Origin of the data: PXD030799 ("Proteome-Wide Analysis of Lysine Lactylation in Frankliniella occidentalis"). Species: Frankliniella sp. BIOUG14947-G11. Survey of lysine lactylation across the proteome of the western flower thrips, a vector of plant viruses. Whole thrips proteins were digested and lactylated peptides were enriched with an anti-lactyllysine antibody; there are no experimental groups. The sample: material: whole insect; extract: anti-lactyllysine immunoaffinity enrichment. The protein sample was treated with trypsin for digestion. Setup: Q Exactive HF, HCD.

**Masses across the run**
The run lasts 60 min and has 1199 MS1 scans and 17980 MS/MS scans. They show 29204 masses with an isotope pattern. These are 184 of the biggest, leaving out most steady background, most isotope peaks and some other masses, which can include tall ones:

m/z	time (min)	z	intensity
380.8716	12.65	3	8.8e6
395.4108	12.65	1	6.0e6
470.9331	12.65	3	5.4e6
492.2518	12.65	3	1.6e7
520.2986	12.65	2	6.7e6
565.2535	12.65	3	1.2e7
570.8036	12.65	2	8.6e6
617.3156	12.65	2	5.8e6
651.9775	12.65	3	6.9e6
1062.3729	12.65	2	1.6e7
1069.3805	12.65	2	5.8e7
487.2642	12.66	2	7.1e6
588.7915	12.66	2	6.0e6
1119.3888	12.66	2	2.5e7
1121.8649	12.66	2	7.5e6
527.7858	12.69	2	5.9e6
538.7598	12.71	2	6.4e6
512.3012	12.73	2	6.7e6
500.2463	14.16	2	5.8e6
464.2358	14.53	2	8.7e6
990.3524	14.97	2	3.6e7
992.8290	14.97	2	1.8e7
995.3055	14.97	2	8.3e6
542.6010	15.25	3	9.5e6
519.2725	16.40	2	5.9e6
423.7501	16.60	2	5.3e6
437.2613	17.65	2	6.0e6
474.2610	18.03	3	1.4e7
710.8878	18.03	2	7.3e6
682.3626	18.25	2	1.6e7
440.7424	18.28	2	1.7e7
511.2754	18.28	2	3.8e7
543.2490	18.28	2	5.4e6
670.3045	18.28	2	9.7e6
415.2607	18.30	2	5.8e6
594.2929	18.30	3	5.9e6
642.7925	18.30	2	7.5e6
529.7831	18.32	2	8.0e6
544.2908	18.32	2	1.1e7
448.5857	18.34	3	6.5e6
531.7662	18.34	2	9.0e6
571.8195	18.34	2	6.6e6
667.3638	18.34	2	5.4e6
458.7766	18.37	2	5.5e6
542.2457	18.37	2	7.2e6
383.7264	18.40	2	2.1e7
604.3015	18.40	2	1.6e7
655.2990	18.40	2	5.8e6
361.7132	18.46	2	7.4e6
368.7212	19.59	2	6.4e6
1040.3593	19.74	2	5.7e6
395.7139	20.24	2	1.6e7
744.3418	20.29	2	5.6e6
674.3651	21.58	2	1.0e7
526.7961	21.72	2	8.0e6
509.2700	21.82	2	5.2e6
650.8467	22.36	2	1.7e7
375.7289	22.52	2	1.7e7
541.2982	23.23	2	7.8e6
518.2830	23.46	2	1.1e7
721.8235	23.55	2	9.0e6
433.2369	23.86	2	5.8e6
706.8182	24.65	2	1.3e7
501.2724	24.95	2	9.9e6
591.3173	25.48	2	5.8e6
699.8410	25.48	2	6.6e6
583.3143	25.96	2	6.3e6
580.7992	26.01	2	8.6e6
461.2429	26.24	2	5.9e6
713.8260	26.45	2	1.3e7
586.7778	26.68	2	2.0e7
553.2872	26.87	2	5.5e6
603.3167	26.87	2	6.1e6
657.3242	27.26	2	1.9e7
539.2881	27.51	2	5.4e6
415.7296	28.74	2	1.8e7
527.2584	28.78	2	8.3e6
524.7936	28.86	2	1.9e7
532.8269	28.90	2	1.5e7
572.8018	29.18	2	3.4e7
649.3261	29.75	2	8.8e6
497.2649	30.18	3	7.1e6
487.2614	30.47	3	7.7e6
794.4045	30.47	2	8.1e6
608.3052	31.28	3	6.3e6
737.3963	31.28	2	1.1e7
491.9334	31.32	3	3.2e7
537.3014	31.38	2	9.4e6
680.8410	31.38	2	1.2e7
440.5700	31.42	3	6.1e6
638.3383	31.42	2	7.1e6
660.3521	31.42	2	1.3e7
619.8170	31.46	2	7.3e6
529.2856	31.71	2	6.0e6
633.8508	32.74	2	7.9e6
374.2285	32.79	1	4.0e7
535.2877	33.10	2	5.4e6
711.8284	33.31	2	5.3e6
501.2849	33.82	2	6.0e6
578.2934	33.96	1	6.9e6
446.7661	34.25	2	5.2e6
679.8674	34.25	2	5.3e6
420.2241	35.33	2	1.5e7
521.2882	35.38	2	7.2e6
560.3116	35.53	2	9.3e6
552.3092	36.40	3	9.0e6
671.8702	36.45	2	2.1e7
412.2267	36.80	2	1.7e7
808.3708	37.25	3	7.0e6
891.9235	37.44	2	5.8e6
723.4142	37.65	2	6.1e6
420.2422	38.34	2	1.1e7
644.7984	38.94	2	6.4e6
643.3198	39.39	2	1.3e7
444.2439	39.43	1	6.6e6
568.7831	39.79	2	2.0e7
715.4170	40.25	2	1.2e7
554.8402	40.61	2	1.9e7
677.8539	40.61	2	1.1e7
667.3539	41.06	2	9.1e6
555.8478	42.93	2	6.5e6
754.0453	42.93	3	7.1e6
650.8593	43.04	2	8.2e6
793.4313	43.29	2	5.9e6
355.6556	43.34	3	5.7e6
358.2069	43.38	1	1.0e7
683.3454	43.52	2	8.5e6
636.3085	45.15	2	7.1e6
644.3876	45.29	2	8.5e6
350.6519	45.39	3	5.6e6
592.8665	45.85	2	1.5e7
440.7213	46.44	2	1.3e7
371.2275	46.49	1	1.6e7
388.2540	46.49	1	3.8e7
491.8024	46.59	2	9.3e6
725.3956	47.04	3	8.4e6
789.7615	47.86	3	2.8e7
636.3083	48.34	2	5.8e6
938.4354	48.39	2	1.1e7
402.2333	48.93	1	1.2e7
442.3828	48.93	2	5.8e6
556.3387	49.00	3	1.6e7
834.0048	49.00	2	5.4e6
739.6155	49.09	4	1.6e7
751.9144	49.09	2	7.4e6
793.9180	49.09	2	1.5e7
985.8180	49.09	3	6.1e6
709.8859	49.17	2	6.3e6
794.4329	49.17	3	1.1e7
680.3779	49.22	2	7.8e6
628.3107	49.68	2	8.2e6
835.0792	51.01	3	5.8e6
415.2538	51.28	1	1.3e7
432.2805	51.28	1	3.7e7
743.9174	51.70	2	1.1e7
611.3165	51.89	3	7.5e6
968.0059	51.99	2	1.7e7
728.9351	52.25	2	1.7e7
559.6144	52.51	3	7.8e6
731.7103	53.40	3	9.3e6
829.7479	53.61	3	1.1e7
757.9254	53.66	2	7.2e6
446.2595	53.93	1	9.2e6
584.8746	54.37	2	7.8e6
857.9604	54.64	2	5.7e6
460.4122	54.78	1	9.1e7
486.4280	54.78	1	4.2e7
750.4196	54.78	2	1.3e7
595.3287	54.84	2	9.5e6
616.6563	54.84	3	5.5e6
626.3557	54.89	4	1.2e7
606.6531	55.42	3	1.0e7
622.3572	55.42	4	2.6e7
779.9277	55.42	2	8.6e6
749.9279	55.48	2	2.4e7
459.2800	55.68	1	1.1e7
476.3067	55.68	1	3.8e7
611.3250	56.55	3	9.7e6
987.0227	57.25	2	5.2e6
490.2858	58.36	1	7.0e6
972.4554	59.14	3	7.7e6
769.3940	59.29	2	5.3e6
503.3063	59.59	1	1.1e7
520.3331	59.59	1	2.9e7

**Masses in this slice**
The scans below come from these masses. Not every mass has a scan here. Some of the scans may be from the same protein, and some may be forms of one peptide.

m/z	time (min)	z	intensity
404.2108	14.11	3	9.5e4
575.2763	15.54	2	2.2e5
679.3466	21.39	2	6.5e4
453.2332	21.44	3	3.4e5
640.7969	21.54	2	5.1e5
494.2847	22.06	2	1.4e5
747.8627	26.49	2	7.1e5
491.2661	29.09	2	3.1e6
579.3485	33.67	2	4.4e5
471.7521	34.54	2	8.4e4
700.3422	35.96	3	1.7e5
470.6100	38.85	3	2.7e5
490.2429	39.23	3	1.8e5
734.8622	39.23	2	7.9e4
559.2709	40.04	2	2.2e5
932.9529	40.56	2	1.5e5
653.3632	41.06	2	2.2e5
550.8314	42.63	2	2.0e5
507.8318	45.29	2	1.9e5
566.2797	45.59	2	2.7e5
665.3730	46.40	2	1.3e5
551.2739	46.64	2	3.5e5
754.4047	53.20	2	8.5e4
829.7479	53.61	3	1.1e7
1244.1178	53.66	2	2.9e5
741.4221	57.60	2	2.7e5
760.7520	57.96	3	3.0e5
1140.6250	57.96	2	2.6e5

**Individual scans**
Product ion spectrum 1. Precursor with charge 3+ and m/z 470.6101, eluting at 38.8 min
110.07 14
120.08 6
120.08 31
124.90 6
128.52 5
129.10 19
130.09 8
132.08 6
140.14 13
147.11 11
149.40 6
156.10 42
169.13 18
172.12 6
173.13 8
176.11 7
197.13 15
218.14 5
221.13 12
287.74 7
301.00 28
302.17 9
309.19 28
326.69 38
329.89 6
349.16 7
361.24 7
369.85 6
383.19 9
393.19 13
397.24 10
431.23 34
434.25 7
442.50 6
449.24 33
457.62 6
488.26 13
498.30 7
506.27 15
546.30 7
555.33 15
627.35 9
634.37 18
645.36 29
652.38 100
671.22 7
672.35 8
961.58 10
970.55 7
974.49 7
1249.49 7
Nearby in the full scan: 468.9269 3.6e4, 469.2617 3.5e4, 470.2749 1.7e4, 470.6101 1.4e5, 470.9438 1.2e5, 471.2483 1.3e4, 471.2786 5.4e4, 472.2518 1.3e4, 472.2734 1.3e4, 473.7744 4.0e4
Peak identities: 110.07 = H immonium, 120.08 = F immonium, 129.10 = y1-H2O, 130.09 = y1-NH3, 147.11 = y1, 169.13 = internal PV-CO, 197.13 = internal PV, 221.13 = a2, 302.17 = internal TK[Lactyl], 326.69 = y6++, 361.24 = y3, 393.19 = internal PGHT, 397.24 = internal K[Lactyl]PV, 431.23 = b3-H2O, 449.24 = b3, 498.30 = y4, 506.27 = internal PGHTL, 546.30 = b4, 555.33 = y5, 627.35 = b5-H2O, 634.37 = y6-H2O, 645.36 = b5, 652.38 = y6, 961.58 = y9
Shortlist: {"FTK[Lactyl]PVLPGHTLK": "80%", "something unlisted": "20%"}
Protein: Peroxisomal multifunctional enzyme type 2 (LOC113212460, A0A6J1T0A3, Frankliniella occidentalis), if the peptide is right

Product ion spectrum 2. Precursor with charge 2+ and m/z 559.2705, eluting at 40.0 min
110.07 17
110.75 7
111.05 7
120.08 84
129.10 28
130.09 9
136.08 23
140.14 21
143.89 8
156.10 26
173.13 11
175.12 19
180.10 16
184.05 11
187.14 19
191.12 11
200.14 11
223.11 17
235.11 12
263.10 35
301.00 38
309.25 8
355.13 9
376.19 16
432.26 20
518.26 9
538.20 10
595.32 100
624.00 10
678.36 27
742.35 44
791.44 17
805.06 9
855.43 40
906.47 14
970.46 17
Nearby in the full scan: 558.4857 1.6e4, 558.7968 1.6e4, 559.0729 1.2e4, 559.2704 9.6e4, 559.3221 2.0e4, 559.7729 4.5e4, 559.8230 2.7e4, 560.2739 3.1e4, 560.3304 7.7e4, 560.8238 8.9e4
Peak identities: 120.08 = F immonium, 136.08 = Y immonium, 175.12 = y1, 235.11 = a2, 263.10 = b2, 376.19 = b3, 432.26 = y3, 595.32 = y4, 678.36 = y5-CH4SO, 742.35 = y5, 791.44 = y6-CH4SO, 855.43 = y6, 906.47 = y7-CH4SO, 970.46 = y7
Shortlist: {"FDLM[Oxidation]YGK[Lactyl]R": "90%"}
Protein: a variant or close relative of Tubulin alpha chain (LOC113209280, A0A6J1SNJ7, Frankliniella occidentalis)

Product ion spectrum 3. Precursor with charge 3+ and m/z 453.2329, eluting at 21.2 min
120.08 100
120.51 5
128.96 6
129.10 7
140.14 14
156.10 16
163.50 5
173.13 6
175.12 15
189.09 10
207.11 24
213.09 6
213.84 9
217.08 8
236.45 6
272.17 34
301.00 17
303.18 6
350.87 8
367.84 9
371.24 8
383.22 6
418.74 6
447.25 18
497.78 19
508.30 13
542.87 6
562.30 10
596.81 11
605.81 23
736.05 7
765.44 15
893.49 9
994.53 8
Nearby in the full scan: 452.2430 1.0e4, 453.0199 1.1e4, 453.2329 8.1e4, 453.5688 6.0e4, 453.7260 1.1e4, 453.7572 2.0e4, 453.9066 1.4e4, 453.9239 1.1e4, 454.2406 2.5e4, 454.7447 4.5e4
Peak identities: 120.08 = F immonium, 175.12 = y1, 189.09 = internal SE-CO, 207.11 = a2, 217.08 = internal SE, 272.17 = y2, 371.24 = y3, 383.22 = y6++, 418.74 = y7++, 447.25 = y8++, 497.78 = y9++, 508.30 = y4, 562.30 = y10++, 596.81 = y11-H2O++, 605.81 = y11++, 765.44 = y6, 893.49 = y8, 994.53 = y9
Shortlist: {"FSETGAGK[Lactyl]HVPR": "90%"}
Protein: Tubulin alpha chain (LOC113209280, A0A6J1SNJ7, Frankliniella occidentalis)

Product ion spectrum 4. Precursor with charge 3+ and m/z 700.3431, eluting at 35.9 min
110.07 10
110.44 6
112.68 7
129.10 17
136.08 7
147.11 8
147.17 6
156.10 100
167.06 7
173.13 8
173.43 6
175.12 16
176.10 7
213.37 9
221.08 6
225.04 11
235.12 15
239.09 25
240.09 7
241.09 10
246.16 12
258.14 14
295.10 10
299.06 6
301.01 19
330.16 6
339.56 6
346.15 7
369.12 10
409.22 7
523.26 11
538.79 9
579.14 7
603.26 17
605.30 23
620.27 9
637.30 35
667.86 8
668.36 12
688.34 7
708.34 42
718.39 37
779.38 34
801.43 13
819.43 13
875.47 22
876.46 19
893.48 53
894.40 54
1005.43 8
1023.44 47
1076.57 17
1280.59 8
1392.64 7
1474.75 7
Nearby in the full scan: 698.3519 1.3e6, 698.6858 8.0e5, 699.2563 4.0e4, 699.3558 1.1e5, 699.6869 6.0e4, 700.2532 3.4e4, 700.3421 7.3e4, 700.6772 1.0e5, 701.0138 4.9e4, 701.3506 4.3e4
Peak identities: 110.07 = H immonium, 136.08 = Y immonium, 175.12 = y1, 235.12 = b2, 246.16 = y2, 258.14 = internal GK[Lactyl], 330.16 = internal K[Lactyl]E, 346.15 = b3-H2O, 409.22 = y3, 523.26 = y4, 538.79 = b9++, 605.30 = b5, 620.27 = y5-NH3, 637.30 = y5, 708.34 = y6, 718.39 = b6, 779.38 = y7, 801.43 = b7-H2O, 819.43 = b7, 876.46 = b8, 894.40 = y8, 1005.43 = y9-H2O, 1023.44 = y9, 1076.57 = b9, 1280.59 = y11
Shortlist: {"HPEQLITGK[Lactyl]EDAANNYAR": "90%"}
Protein: Tubulin alpha chain (LOC113209280, A0A6J1SNJ7, Frankliniella occidentalis)

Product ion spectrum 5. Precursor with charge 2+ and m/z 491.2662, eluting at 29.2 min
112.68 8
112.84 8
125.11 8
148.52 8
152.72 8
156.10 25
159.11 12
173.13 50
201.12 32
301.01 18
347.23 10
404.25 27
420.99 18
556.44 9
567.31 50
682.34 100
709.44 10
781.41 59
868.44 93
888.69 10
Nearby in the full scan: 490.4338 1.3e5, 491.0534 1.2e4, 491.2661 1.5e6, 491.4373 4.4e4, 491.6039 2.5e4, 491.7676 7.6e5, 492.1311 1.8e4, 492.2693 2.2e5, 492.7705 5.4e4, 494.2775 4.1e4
Peak identities: 173.13 = a2, 201.12 = b2, 347.23 = y2, 404.25 = y3, 567.31 = y4, 682.34 = y5, 781.41 = y6, 868.44 = y7
Shortlist: {"LSVDYGK[Lactyl]K": "60%", "LSVDYGKK[Lactyl]": "30%"}
The fragments leave the site open.
Protein: Tubulin alpha chain (LOC113209280, A0A6J1SNJ7, Frankliniella occidentalis)

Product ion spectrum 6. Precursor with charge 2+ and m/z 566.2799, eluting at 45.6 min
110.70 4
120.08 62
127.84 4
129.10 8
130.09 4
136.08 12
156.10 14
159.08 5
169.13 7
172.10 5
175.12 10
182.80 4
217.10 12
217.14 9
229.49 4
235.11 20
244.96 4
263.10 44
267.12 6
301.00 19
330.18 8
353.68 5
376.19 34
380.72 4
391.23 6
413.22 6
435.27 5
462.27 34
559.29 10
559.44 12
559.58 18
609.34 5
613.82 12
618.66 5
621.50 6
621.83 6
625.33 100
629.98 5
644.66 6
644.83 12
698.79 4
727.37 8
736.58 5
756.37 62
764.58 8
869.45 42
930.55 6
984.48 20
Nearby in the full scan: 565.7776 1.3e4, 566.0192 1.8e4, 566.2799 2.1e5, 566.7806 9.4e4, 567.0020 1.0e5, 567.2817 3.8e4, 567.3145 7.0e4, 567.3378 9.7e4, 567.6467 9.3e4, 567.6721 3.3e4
Compared with scan 2, the neutral mass is about 14.02 Da heavier. Shared peaks include that scan's b2, b3 and y1. Moved by the same mass: scan 2's y4 to 609.34, y5 to 756.37, y6 to 869.45, y7 to 984.48.
Peak identities: 120.08 = F immonium, 136.08 = Y immonium, 175.12 = y1, 235.11 = a2, 263.10 = b2, 376.19 = b3, 609.34 = y4, 756.37 = y5, 869.45 = y6, 984.48 = y7
Shortlist: {"FDLM[Oxidation]YGK[hydroxyisobutyryl]R": "90%"}
Protein: a variant or close relative of Tubulin alpha chain (LOC113209280, A0A6J1SNJ7, Frankliniella occidentalis)

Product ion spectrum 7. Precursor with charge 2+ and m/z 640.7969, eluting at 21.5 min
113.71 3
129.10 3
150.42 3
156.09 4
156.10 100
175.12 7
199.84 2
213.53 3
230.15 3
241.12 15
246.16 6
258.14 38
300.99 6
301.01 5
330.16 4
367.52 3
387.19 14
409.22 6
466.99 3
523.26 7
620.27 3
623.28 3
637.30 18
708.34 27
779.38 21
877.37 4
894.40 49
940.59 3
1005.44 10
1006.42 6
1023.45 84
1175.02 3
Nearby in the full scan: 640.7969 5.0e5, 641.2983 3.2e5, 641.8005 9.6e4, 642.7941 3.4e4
Against scan 4, this peptide measures about 818.43 Da lighter. Shared peaks include scan 4's y2, y3, y4, y5, y6, y7, y8 and y9. Moved by the same mass: that scan's b9 to 258.14 (b2 here).
Peak identities: 175.12 = y1, 230.15 = a2, 241.12 = b2-NH3, 246.16 = y2, 258.14 = b2, 330.16 = internal K[Lactyl]E, 387.19 = b3, 409.22 = y3, 523.26 = y4, 620.27 = y5-NH3, 637.30 = y5, 708.34 = y6, 779.38 = y7, 877.37 = y8-NH3, 894.40 = y8, 1005.44 = y9-H2O, 1006.42 = y9-NH3, 1023.45 = y9
Shortlist: {"GK[Lactyl]EDAANNYAR": "90%"}
Protein: Tubulin alpha chain (LOC113209280, A0A6J1SNJ7, Frankliniella occidentalis)

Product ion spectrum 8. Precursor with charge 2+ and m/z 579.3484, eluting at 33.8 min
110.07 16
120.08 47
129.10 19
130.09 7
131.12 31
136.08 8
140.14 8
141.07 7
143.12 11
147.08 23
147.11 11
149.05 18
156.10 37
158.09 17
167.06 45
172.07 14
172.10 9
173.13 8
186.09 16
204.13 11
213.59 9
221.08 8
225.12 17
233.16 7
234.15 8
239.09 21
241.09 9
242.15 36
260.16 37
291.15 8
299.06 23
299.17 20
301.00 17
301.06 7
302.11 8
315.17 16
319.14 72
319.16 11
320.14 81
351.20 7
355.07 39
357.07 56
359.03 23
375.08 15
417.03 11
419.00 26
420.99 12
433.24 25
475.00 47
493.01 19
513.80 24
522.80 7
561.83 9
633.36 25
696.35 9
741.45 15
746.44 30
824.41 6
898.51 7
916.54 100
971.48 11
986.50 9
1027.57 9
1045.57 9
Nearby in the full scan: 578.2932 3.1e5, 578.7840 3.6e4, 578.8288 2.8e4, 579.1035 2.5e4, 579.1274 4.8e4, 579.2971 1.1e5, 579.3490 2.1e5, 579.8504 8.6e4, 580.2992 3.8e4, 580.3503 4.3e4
Peak identities: 129.10 = y1-H2O, 130.09 = y1-NH3, 147.11 = y1, 225.12 = b2-NH3, 234.15 = y2, 242.15 = b2, 299.17 = b3, 433.24 = y4, 513.80 = y9-H2O++, 522.80 = y9++, 633.36 = y5, 746.44 = y6, 916.54 = y8, 1027.57 = y9-NH3
Shortlist: {"LQGLLK[Lactyl]AQSK": "90%"}
Protein: Peroxisomal multifunctional enzyme type 2 (LOC113212460, A0A6J1T0A3, Frankliniella occidentalis)

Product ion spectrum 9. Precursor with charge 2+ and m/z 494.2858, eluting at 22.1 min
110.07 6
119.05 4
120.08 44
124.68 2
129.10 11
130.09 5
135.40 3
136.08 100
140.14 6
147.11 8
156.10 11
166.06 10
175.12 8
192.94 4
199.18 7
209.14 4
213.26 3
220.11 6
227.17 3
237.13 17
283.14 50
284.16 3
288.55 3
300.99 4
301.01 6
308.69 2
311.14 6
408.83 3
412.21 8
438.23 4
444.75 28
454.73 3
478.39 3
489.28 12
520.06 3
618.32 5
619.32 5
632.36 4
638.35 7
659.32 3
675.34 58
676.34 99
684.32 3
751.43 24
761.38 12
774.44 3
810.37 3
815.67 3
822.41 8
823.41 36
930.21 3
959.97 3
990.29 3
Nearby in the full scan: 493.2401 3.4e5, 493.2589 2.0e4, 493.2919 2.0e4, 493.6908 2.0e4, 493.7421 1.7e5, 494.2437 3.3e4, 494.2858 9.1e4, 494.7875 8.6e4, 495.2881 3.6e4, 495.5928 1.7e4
Peak identities: 110.07 = H immonium, 120.08 = F immonium, 129.10 = y1-H2O, 130.09 = y1-NH3, 147.11 = y1, 209.14 = a2, 237.13 = b2, 438.23 = y4, 444.75 = y7++, 638.35 = y5, 751.43 = y6
Shortlist: {"VHLK[Lactyl]GSFK": "90%"}
Protein: Peroxisomal multifunctional enzyme type 2 (LOC113212460, A0A6J1T0A3, Frankliniella occidentalis)

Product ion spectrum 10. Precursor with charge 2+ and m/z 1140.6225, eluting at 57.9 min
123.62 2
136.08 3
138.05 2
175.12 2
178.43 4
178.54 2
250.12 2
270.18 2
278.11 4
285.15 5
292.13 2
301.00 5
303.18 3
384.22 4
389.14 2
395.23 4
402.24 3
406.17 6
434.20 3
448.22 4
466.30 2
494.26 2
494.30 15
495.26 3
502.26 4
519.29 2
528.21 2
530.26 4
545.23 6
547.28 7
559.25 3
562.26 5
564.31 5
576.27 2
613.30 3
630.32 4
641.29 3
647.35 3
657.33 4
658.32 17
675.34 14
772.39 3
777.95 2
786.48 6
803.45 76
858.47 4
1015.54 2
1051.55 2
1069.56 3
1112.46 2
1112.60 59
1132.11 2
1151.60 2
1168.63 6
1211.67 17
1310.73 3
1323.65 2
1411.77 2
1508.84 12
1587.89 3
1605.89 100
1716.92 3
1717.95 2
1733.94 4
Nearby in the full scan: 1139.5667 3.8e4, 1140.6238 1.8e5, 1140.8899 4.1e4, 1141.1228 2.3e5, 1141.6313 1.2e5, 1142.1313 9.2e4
Peak identities: 136.08 = Y immonium, 175.12 = y1, 250.12 = internal NY-CO, 270.18 = b3, 278.11 = internal NY, 285.15 = internal GIN, 292.13 = internal YQ, 303.18 = y2, 384.22 = b4, 395.23 = internal PPTV, 402.24 = y3, 406.17 = internal NYQ, 448.22 = internal GINY, 494.30 = internal PPTVV, 519.29 = a5, 530.26 = b5-NH3, 547.28 = b5, 647.35 = a6, 657.33 = b6-H2O, 658.32 = b6-NH3, 675.34 = b6, 772.39 = b7, 786.48 = y6, 803.45 = y15++, 858.47 = y16-H2O++, 1015.54 = y9, 1051.55 = b10-H2O, 1069.56 = b10, 1112.60 = y10, 1132.11 = prec-NH3++, 1151.60 = b11-NH3, 1168.63 = b11, 1211.67 = y11, 1310.73 = y12, 1411.77 = y13, 1508.84 = y14, 1587.89 = y15-H2O, 1605.89 = y15, 1716.92 = y16-NH3, 1733.94 = y16
Shortlist: {"VGINYQPPTVVPGGDLAK[Lactyl]VQR": "90%"}
Protein: Tubulin alpha chain (LOC113209280, A0A6J1SNJ7, Frankliniella occidentalis)

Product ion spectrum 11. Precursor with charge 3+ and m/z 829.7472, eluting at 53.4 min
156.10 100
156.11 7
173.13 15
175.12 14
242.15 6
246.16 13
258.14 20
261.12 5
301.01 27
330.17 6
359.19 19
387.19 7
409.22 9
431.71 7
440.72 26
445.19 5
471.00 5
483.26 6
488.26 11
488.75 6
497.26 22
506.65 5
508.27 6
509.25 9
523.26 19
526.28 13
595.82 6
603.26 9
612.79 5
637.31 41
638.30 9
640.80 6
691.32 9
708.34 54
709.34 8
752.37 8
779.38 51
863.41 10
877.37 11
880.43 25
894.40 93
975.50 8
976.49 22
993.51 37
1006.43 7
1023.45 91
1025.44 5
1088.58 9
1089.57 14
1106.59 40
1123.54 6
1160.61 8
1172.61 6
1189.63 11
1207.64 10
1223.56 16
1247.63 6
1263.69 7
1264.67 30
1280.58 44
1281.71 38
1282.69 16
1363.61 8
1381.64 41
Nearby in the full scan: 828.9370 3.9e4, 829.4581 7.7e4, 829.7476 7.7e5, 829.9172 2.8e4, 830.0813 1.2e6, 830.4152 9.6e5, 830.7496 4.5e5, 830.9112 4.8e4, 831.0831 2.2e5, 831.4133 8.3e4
Relative to scan 4, the neutral mass is about 388.21 Da heavier. The peaks in common include that scan's y3, y4, y5, y6, y7, y8, y9 and y11. Shifted by that mass: that scan's b5 to 993.51 (b8 here), b6 to 1106.59 (b9 here), b7 to 1207.64 (b10 here), b8 to 1264.67 (b11 here).
Peak identities: 175.12 = y1, 242.15 = b2, 246.16 = y2, 258.14 = internal GK[Lactyl], 330.17 = internal K[Lactyl]E, 359.19 = internal TGK[Lactyl], 387.19 = internal GK[Lactyl]E, 409.22 = y3, 431.71 = b7-H2O++, 440.72 = b7++, 445.19 = internal K[Lactyl]ED, 488.26 = b8-H2O++, 488.75 = b8-NH3++, 497.26 = b8++, 508.27 = b4-H2O, 509.25 = b4-NH3, 523.26 = y4, 526.28 = b4, 637.31 = y5, 640.80 = y11++, 691.32 = y12++, 708.34 = y6, 752.37 = b6, 779.38 = y7, 863.41 = b7-NH3, 877.37 = y8-NH3, 880.43 = b7, 894.40 = y8, 975.50 = b8-H2O, 976.49 = b8-NH3, 993.51 = b8, 1006.43 = y9-NH3, 1023.45 = y9, 1088.58 = b9-H2O, 1089.57 = b9-NH3, 1106.59 = b9, 1123.54 = y19++, 1189.63 = b10-H2O, 1207.64 = b10, 1223.56 = y10, 1247.63 = b11-NH3, 1264.67 = b11, 1280.58 = y11, 1381.64 = y12
Shortlist: {"QLFHPEQLITGK[Lactyl]EDAANNYAR": "90%"}
Protein: Tubulin alpha chain (LOC113209280, A0A6J1SNJ7, Frankliniella occidentalis)

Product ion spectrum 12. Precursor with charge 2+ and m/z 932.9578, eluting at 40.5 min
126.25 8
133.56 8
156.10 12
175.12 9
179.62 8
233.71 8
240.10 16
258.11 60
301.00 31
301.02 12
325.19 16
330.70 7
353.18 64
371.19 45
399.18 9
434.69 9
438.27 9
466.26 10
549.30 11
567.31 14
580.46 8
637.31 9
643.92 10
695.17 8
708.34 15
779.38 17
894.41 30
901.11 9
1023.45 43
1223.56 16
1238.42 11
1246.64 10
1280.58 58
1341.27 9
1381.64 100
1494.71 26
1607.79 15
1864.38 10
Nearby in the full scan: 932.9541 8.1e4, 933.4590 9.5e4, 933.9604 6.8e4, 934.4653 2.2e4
Relative to scan 4, the neutral mass is about 234.11 Da lighter. The peaks in common include scan 4's y1, y5, y6, y7, y8, y9 and y11. Shifted by that mass: scan 4's b5 to 371.19 (b3 here).
Peak identities: 175.12 = y1, 240.10 = b2-H2O, 258.11 = b2, 353.18 = b3-H2O, 371.19 = b3, 466.26 = b4-H2O, 567.31 = b5-H2O, 637.31 = y5, 708.34 = y6, 779.38 = y7, 894.41 = y8, 1023.45 = y9, 1223.56 = y10, 1280.58 = y11, 1381.64 = y12, 1494.71 = y13, 1607.79 = y14
Shortlist: {"EQLITGK[Lactyl]EDAANNYAR": "90%"}
Protein: Tubulin alpha chain (LOC113209280, A0A6J1SNJ7, Frankliniella occidentalis)

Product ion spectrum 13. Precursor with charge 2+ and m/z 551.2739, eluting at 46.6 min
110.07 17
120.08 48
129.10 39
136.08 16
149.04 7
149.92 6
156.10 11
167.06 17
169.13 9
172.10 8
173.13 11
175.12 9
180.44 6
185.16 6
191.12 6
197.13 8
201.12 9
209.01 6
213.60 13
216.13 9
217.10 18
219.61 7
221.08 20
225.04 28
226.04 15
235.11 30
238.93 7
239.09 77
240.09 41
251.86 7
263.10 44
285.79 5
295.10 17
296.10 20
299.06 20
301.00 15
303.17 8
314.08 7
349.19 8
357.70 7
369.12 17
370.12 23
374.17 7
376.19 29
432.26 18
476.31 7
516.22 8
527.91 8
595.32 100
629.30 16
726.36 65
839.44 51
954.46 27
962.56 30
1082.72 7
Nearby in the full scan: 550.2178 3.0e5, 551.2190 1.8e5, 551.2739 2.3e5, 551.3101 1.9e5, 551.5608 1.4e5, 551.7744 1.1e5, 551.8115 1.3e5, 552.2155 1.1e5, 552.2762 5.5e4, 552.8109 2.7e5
Compared with scan 2, the neutral mass is about 15.99 Da lighter. The peaks in common include that scan's b2, b3, y1, y3 and y4. Shifted by that mass: scan 2's y5 to 726.36, y6 to 839.44, y7 to 954.46.
Peak identities: 120.08 = F immonium, 136.08 = Y immonium, 175.12 = y1, 235.11 = a2, 263.10 = b2, 376.19 = b3, 432.26 = y3, 595.32 = y4, 726.36 = y5, 839.44 = y6, 954.46 = y7
Shortlist: {"FDLMYGK[Lactyl]R": "90%"}
Protein: a variant or close relative of Tubulin alpha chain (LOC113209280, A0A6J1SNJ7, Frankliniella occidentalis)

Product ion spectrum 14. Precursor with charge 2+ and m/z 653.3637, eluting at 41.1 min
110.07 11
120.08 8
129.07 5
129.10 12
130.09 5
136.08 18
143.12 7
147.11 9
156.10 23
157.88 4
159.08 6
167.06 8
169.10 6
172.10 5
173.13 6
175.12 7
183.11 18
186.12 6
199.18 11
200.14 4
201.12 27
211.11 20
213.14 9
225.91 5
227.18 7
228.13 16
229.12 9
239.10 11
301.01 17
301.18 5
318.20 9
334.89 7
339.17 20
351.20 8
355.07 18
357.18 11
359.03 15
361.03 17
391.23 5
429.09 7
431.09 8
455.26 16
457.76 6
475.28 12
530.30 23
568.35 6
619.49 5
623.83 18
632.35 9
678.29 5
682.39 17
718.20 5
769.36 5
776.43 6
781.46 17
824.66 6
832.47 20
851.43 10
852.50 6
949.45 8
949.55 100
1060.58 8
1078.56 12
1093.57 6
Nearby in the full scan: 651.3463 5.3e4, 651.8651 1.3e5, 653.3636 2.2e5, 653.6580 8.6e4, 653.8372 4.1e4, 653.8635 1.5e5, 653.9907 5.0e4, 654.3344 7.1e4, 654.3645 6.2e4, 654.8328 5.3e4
Peak identities: 110.07 = H immonium, 201.12 = a2, 211.11 = b2-H2O, 229.12 = b2, 318.20 = y2, 339.17 = b3-H2O, 357.18 = b3, 391.23 = y6++, 455.26 = y3, 475.28 = y8++, 568.35 = y4, 632.35 = internal PAVNLH, 682.39 = y5, 781.46 = y6, 852.50 = y7, 949.55 = y8, 1060.58 = y9-NH3
Shortlist: {"EVQPAVNLHK[Lactyl]V": "90%"}
Protein: Peroxisomal multifunctional enzyme type 2 (LOC113212460, A0A6J1T0A3, Frankliniella occidentalis)

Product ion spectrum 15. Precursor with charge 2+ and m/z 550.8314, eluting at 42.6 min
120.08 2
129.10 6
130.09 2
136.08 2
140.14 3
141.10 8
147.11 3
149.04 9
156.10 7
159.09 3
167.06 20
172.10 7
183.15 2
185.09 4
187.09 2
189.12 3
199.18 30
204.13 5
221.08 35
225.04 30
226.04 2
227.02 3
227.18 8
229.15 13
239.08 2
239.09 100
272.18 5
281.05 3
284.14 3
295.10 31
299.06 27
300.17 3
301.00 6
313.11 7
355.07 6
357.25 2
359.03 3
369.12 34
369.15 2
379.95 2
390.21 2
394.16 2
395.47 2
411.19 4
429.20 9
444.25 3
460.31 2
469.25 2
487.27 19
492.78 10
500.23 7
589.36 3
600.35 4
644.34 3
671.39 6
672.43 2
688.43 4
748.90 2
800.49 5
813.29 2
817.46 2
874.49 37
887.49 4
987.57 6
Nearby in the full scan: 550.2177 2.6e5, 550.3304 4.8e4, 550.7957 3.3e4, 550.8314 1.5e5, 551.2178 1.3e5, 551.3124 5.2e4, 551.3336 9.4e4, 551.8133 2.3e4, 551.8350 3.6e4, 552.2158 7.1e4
Peak identities: 129.10 = y1-H2O, 130.09 = y1-NH3, 147.11 = y1, 199.18 = a2, 227.18 = b2, 460.31 = y3, 589.36 = y4, 688.43 = y5, 817.46 = y6, 874.49 = y7, 987.57 = y8
Shortlist: {"LLGEVEK[Lactyl]LK": "75%", "something unlisted": "25%"}
Protein: Heat shock 70 kDa protein 4 (LOC113216032, A0A6J1TL04, Frankliniella occidentalis), if the peptide is right

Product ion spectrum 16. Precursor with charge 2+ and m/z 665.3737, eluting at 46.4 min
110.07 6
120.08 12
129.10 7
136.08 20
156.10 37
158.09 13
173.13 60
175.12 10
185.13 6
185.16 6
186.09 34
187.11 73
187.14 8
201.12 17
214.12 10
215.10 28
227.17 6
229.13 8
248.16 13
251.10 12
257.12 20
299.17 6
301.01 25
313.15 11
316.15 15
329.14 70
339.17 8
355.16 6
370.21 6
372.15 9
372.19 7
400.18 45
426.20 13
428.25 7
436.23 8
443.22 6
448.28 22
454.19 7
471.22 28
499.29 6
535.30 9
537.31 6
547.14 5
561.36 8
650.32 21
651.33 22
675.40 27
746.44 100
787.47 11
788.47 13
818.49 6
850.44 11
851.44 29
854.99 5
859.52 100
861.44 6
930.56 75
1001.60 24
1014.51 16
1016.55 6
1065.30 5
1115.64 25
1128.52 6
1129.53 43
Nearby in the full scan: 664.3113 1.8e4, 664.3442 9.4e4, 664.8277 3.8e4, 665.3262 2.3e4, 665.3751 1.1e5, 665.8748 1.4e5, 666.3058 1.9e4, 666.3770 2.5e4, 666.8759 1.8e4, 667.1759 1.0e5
Peak identities: 129.10 = y1-H2O, 158.09 = internal NA-CO, 185.13 = internal AI, 186.09 = internal NA, 187.11 = a2, 214.12 = internal VN, 215.10 = b2, 248.16 = y2, 257.12 = internal NAA, 299.17 = internal IAN, 329.14 = b3, 370.21 = internal NAAI, 372.19 = a4, 400.18 = b4, 428.25 = internal NIK[Lactyl], 443.22 = a5, 448.28 = y3, 454.19 = b5-NH3, 471.22 = b5, 499.29 = internal ANIK[Lactyl], 561.36 = y4, 675.40 = y5, 746.44 = y6, 859.52 = y7, 930.56 = y8, 1001.60 = y9, 1115.64 = y10
Shortlist: {"DVNAAIANIK[Lactyl]TK": "90%"}
Protein: a variant or close relative of Tubulin alpha chain (LOC113209280, A0A6J1SNJ7, Frankliniella occidentalis)

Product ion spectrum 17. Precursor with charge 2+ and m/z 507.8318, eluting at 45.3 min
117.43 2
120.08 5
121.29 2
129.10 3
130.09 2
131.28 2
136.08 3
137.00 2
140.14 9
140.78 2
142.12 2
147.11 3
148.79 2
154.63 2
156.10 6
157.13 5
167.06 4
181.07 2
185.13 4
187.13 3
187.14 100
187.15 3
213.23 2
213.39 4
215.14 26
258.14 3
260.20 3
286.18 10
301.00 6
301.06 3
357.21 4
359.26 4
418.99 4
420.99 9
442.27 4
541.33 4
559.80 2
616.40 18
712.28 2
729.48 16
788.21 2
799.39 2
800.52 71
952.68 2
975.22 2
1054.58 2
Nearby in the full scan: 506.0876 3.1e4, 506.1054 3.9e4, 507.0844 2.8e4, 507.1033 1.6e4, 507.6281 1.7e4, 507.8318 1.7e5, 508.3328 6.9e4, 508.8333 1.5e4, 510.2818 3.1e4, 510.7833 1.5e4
Peak identities: 129.10 = y1-H2O, 130.09 = y1-NH3, 147.11 = y1, 157.13 = internal IA-CO, 185.13 = internal IA, 187.14 = a2, 215.14 = b2, 258.14 = internal GK[Lactyl], 260.20 = y2, 286.18 = b3, 357.21 = internal GK[Lactyl]V, 359.26 = y3, 442.27 = internal AIGK[Lactyl], 616.40 = y5, 729.48 = y6, 800.52 = y7
Shortlist: {"TIAIGK[Lactyl]VLK": "90%"}
Protein: Eukaryotic peptide chain release factor GTP-binding subunit ERF3A isoform X1 (LOC113204880, A0A6J1S495, Frankliniella occidentalis)

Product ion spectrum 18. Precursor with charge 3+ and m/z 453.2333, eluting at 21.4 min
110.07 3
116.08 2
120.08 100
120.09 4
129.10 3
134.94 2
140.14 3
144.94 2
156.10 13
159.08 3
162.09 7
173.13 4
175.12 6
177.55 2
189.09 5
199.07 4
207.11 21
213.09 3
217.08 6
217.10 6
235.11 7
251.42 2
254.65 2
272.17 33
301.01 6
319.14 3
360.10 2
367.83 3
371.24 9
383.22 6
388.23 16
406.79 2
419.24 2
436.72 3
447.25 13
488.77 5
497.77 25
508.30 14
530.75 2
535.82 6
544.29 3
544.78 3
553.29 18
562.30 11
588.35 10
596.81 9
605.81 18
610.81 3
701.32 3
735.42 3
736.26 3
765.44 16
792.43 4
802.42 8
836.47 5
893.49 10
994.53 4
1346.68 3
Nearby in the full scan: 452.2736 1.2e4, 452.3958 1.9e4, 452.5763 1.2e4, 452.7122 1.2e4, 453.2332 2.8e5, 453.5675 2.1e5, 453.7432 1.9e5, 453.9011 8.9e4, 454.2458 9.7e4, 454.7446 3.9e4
Same precursor as scan 3 and at about the same time. Shared peaks include scan 3's y6, y6++, y8, y8++, y9, y9++, y10++ and y11++.
Peak identities: 110.07 = H immonium, 120.08 = F immonium, 159.08 = internal TG, 175.12 = y1, 189.09 = internal SE-CO, 199.07 = internal SE-H2O, 207.11 = a2, 217.08 = internal SE, 217.10 = b2-H2O, 235.11 = b2, 254.65 = y4++, 272.17 = y2, 371.24 = y3, 383.22 = y6++, 447.25 = y8++, 488.77 = y9-H2O++, 497.77 = y9++, 508.30 = y4, 553.29 = y10-H2O++, 562.30 = y10++, 596.81 = y11-H2O++, 605.81 = y11++, 765.44 = y6, 836.47 = y7, 893.49 = y8, 994.53 = y9
Shortlist: {"FSETGAGK[Lactyl]HVPR": "90%"}
Protein: Tubulin alpha chain (LOC113209280, A0A6J1SNJ7, Frankliniella occidentalis)

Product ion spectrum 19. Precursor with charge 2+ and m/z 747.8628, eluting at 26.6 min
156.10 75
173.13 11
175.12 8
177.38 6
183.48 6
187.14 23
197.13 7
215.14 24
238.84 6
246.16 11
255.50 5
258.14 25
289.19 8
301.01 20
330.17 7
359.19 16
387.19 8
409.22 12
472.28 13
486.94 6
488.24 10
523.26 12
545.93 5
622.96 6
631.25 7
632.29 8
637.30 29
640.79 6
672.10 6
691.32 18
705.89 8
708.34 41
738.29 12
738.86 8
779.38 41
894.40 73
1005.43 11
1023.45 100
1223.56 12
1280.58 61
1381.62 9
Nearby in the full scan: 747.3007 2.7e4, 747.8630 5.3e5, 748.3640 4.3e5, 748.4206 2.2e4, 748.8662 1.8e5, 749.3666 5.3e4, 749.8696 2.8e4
Compared with scan 7, this peptide measures about 214.13 Da heavier. The peaks in common include scan 7's y2, y3, y4, y5, y6, y7, y8 and y9. Moved by the same mass: that scan's b2 to 472.28 (b4 here).
Peak identities: 175.12 = y1, 187.14 = a2, 197.13 = b2-H2O, 215.14 = b2, 246.16 = y2, 258.14 = internal GK[Lactyl], 330.17 = internal K[Lactyl]E, 359.19 = internal TGK[Lactyl], 387.19 = internal GK[Lactyl]E, 409.22 = y3, 472.28 = b4, 488.24 = internal TGK[Lactyl]E, 523.26 = y4, 632.29 = y11-NH3++, 637.30 = y5, 640.79 = y11++, 691.32 = y12++, 708.34 = y6, 738.86 = prec-H2O++, 779.38 = y7, 894.40 = y8, 1005.43 = y9-H2O, 1023.45 = y9, 1223.56 = y10, 1280.58 = y11, 1381.62 = y12
Shortlist: {"ITGK[Lactyl]EDAANNYAR": "80%", "LTGK[Lactyl]EDAANNYAR": "10%"}
These differ only by I and L, which have the same mass.
Protein: Tubulin alpha chain (LOC113209280, A0A6J1SNJ7, Frankliniella occidentalis)

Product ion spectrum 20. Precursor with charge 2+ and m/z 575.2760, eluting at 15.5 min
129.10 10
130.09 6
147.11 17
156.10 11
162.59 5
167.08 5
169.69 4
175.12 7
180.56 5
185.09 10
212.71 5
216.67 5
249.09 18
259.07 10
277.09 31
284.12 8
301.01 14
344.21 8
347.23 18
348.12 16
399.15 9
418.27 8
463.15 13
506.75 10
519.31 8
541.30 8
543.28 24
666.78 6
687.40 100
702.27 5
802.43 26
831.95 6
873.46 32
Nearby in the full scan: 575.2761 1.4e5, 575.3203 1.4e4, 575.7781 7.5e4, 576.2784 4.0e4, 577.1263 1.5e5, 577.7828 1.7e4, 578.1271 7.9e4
Peak identities: 129.10 = y1-H2O, 130.09 = y1-NH3, 147.11 = y1, 249.09 = a2, 259.07 = b2-H2O, 277.09 = b2, 284.12 = b3-CH4SO, 344.21 = y6++, 347.23 = y2, 348.12 = b3, 399.15 = b4-CH4SO, 418.27 = y3, 463.15 = b4, 519.31 = y4, 541.30 = internal PATAK[Lactyl], 543.28 = prec-CH4SO++, 687.40 = y6, 802.43 = y7, 873.46 = y8
Shortlist: {"M[Oxidation]EADPATAK[Lactyl]K": "90%"}
Protein: Peroxisomal multifunctional enzyme type 2 (LOC113212460, A0A6J1T0A3, Frankliniella occidentalis)

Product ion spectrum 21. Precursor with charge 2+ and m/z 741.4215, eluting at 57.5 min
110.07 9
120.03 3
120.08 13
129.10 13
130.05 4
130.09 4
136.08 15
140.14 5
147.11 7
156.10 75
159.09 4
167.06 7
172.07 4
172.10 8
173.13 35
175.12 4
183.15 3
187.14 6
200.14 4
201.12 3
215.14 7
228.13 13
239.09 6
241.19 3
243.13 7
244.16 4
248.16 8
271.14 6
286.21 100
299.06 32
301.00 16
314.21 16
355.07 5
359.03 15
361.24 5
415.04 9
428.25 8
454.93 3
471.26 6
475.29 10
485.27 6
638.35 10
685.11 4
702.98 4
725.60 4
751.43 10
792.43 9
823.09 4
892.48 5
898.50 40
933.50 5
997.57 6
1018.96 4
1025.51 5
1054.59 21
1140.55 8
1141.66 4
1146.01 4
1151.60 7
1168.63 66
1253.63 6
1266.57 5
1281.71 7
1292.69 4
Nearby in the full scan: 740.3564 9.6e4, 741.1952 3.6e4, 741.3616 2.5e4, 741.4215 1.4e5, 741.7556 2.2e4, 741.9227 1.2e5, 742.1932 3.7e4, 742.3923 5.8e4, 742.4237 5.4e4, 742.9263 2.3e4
Peak identities: 120.08 = F immonium, 129.10 = y1-H2O, 130.09 = y1-NH3, 136.08 = Y immonium, 147.11 = y1, 172.07 = internal NG, 173.13 = a1, 187.14 = internal IT-CO, 200.14 = internal IN-CO, 215.14 = internal IT, 228.13 = internal IN, 248.16 = y2, 271.14 = internal NGV, 286.21 = a2, 314.21 = b2, 361.24 = y3, 428.25 = b3, 475.29 = y4, 485.27 = b4, 638.35 = y5, 751.43 = y6, 898.50 = y7, 997.57 = y8, 1054.59 = y9, 1151.60 = y10-NH3, 1168.63 = y10, 1281.71 = y11
Shortlist: {"K[Lactyl]INGVFLYNITK": "90%"}
Protein: Peroxisomal multifunctional enzyme type 2 (LOC113212460, A0A6J1T0A3, Frankliniella occidentalis)

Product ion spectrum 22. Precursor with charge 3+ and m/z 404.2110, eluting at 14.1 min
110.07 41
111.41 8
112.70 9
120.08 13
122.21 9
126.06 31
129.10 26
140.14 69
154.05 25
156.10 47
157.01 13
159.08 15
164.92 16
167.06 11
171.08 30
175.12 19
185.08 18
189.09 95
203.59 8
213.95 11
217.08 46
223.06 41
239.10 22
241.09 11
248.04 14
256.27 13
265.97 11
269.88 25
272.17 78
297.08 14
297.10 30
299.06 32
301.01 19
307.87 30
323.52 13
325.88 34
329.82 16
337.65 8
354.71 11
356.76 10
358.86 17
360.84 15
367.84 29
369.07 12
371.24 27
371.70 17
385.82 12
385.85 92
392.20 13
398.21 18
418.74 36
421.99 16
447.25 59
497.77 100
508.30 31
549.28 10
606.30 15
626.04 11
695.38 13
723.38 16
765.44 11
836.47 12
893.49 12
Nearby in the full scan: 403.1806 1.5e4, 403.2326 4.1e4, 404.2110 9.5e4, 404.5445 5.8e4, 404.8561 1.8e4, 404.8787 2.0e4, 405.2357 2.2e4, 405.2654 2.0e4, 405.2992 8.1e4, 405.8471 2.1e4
Compared with scan 3, this peptide measures about 147.07 Da lighter. Shared peaks include scan 3's y2, y3, y4, y6, y7++, y8, y8++ and y9++.
Peak identities: 110.07 = H immonium, 175.12 = y1, 189.09 = a2, 217.08 = b2, 272.17 = y2, 354.71 = y5++, 371.24 = y3, 398.21 = prec-H2O+++, 418.74 = y7++, 447.25 = y8++, 497.77 = y9++, 508.30 = y4, 765.44 = y6, 836.47 = y7, 893.49 = y8
Shortlist: {"SETGAGK[Lactyl]HVPR": "90%"}
Protein: Tubulin alpha chain (LOC113209280, A0A6J1SNJ7, Frankliniella occidentalis)

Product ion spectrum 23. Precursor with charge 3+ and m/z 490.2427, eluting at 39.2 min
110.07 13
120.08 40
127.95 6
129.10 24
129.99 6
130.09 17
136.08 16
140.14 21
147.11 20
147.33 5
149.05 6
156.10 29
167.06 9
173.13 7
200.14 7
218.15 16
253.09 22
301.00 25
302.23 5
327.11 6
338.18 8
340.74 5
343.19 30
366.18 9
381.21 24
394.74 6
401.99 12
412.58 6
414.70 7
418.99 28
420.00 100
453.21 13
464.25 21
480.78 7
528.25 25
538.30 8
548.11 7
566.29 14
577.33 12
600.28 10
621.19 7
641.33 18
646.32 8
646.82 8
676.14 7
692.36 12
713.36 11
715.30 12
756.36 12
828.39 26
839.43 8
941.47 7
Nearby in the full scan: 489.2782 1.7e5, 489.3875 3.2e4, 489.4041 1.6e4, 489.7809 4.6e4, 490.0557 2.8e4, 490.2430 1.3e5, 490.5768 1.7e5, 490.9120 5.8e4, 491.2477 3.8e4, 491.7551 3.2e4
Peak identities: 110.07 = H immonium, 120.08 = F immonium, 129.10 = y1-H2O, 130.09 = y1-NH3, 136.08 = Y immonium, 147.11 = y1, 200.14 = y2-H2O, 218.15 = y2, 338.18 = a3, 366.18 = b3, 381.21 = y3, 414.70 = b6++, 453.21 = internal DHK[Lactyl], 464.25 = y4-CH4SO, 528.25 = y4, 538.30 = a4, 566.29 = b4, 577.33 = y5-CH4SO, 600.28 = internal DHK[Lactyl]F, 641.33 = y5, 692.36 = y6-CH4SO, 713.36 = b5, 756.36 = y6, 828.39 = b6, 839.43 = y7-CH4SO, 941.47 = b7
Shortlist: {"LDHK[Lactyl]FDLM[Oxidation]YAK": "90%"}
Protein: Tubulin alpha chain (LOC113209280, A0A6J1SNJ7, Frankliniella occidentalis)

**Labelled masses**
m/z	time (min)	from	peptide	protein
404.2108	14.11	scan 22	SETGAGK[Lactyl]HVPR	Tubulin alpha chain (A0A6J1SNJ7)
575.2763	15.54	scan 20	M[Oxidation]EADPATAK[Lactyl]K	Peroxisomal multifunctional enzyme type 2 (A0A6J1T0A3)
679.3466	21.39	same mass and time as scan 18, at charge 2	FSETGAGK[Lactyl]HVPR	Tubulin alpha chain (A0A6J1SNJ7)
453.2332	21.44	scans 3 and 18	FSETGAGK[Lactyl]HVPR	Tubulin alpha chain (A0A6J1SNJ7)
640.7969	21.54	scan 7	GK[Lactyl]EDAANNYAR	Tubulin alpha chain (A0A6J1SNJ7)
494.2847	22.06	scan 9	VHLK[Lactyl]GSFK	Peroxisomal multifunctional enzyme type 2 (A0A6J1T0A3)
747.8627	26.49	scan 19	ITGK[Lactyl]EDAANNYAR (I or L uncertain)	Tubulin alpha chain (A0A6J1SNJ7)
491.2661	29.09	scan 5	LSVDYGK[Lactyl]K (site uncertain)	Tubulin alpha chain (A0A6J1SNJ7)
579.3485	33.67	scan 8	LQGLLK[Lactyl]AQSK	Peroxisomal multifunctional enzyme type 2 (A0A6J1T0A3)
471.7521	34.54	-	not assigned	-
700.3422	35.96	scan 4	HPEQLITGK[Lactyl]EDAANNYAR	Tubulin alpha chain (A0A6J1SNJ7)
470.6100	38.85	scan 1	FTK[Lactyl]PVLPGHTLK (uncertain)	Peroxisomal multifunctional enzyme type 2 (A0A6J1T0A3), if the peptide is right
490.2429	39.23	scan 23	LDHK[Lactyl]FDLM[Oxidation]YAK	Tubulin alpha chain (A0A6J1SNJ7)
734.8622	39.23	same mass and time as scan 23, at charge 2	LDHK[Lactyl]FDLM[Oxidation]YAK	Tubulin alpha chain (A0A6J1SNJ7)
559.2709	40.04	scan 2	FDLM[Oxidation]YGK[Lactyl]R	a variant or close relative of Tubulin alpha chain (A0A6J1SNJ7)
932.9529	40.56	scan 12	EQLITGK[Lactyl]EDAANNYAR	Tubulin alpha chain (A0A6J1SNJ7)
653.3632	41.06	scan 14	EVQPAVNLHK[Lactyl]V	Peroxisomal multifunctional enzyme type 2 (A0A6J1T0A3)
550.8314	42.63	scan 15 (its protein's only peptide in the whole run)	LLGEVEK[Lactyl]LK (uncertain)	Heat shock 70 kDa protein 4 (A0A6J1TL04), if the peptide is right (rests on one peptide)
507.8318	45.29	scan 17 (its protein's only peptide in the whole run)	TIAIGK[Lactyl]VLK	Eukaryotic peptide chain release factor GTP-binding subunit ERF3A isoform X1 (A0A6J1S495) (rests on one peptide)
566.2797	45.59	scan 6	FDLM[Oxidation]YGK[hydroxyisobutyryl]R	a variant or close relative of Tubulin alpha chain (A0A6J1SNJ7)
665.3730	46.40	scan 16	DVNAAIANIK[Lactyl]TK	a variant or close relative of Tubulin alpha chain (A0A6J1SNJ7)
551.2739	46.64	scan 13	FDLMYGK[Lactyl]R	a variant or close relative of Tubulin alpha chain (A0A6J1SNJ7)
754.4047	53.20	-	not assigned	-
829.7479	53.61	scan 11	QLFHPEQLITGK[Lactyl]EDAANNYAR	Tubulin alpha chain (A0A6J1SNJ7)
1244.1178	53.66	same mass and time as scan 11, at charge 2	QLFHPEQLITGK[Lactyl]EDAANNYAR	Tubulin alpha chain (A0A6J1SNJ7)
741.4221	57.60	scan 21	K[Lactyl]INGVFLYNITK	Peroxisomal multifunctional enzyme type 2 (A0A6J1T0A3)
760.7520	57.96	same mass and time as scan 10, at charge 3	VGINYQPPTVVPGGDLAK[Lactyl]VQR	Tubulin alpha chain (A0A6J1SNJ7)
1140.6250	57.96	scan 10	VGINYQPPTVVPGGDLAK[Lactyl]VQR	Tubulin alpha chain (A0A6J1SNJ7)

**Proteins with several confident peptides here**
- Scans 2, 3, 4, 5, 6, 7, 10, 11, 12, 13, 16, 18, 19, 22 and 23: 12 peptides of Tubulin alpha chain (LOC113209280, A0A6J1SNJ7, Frankliniella occidentalis) or of its close relatives.
- Scans 8, 9, 14, 20 and 21: 5 peptides of Peroxisomal multifunctional enzyme type 2 (LOC113212460, A0A6J1T0A3, Frankliniella occidentalis). These scans cover residues 122-129, 591-601, 619-639 and 709-718 of its 719 residues. Scan 1 may belong here too.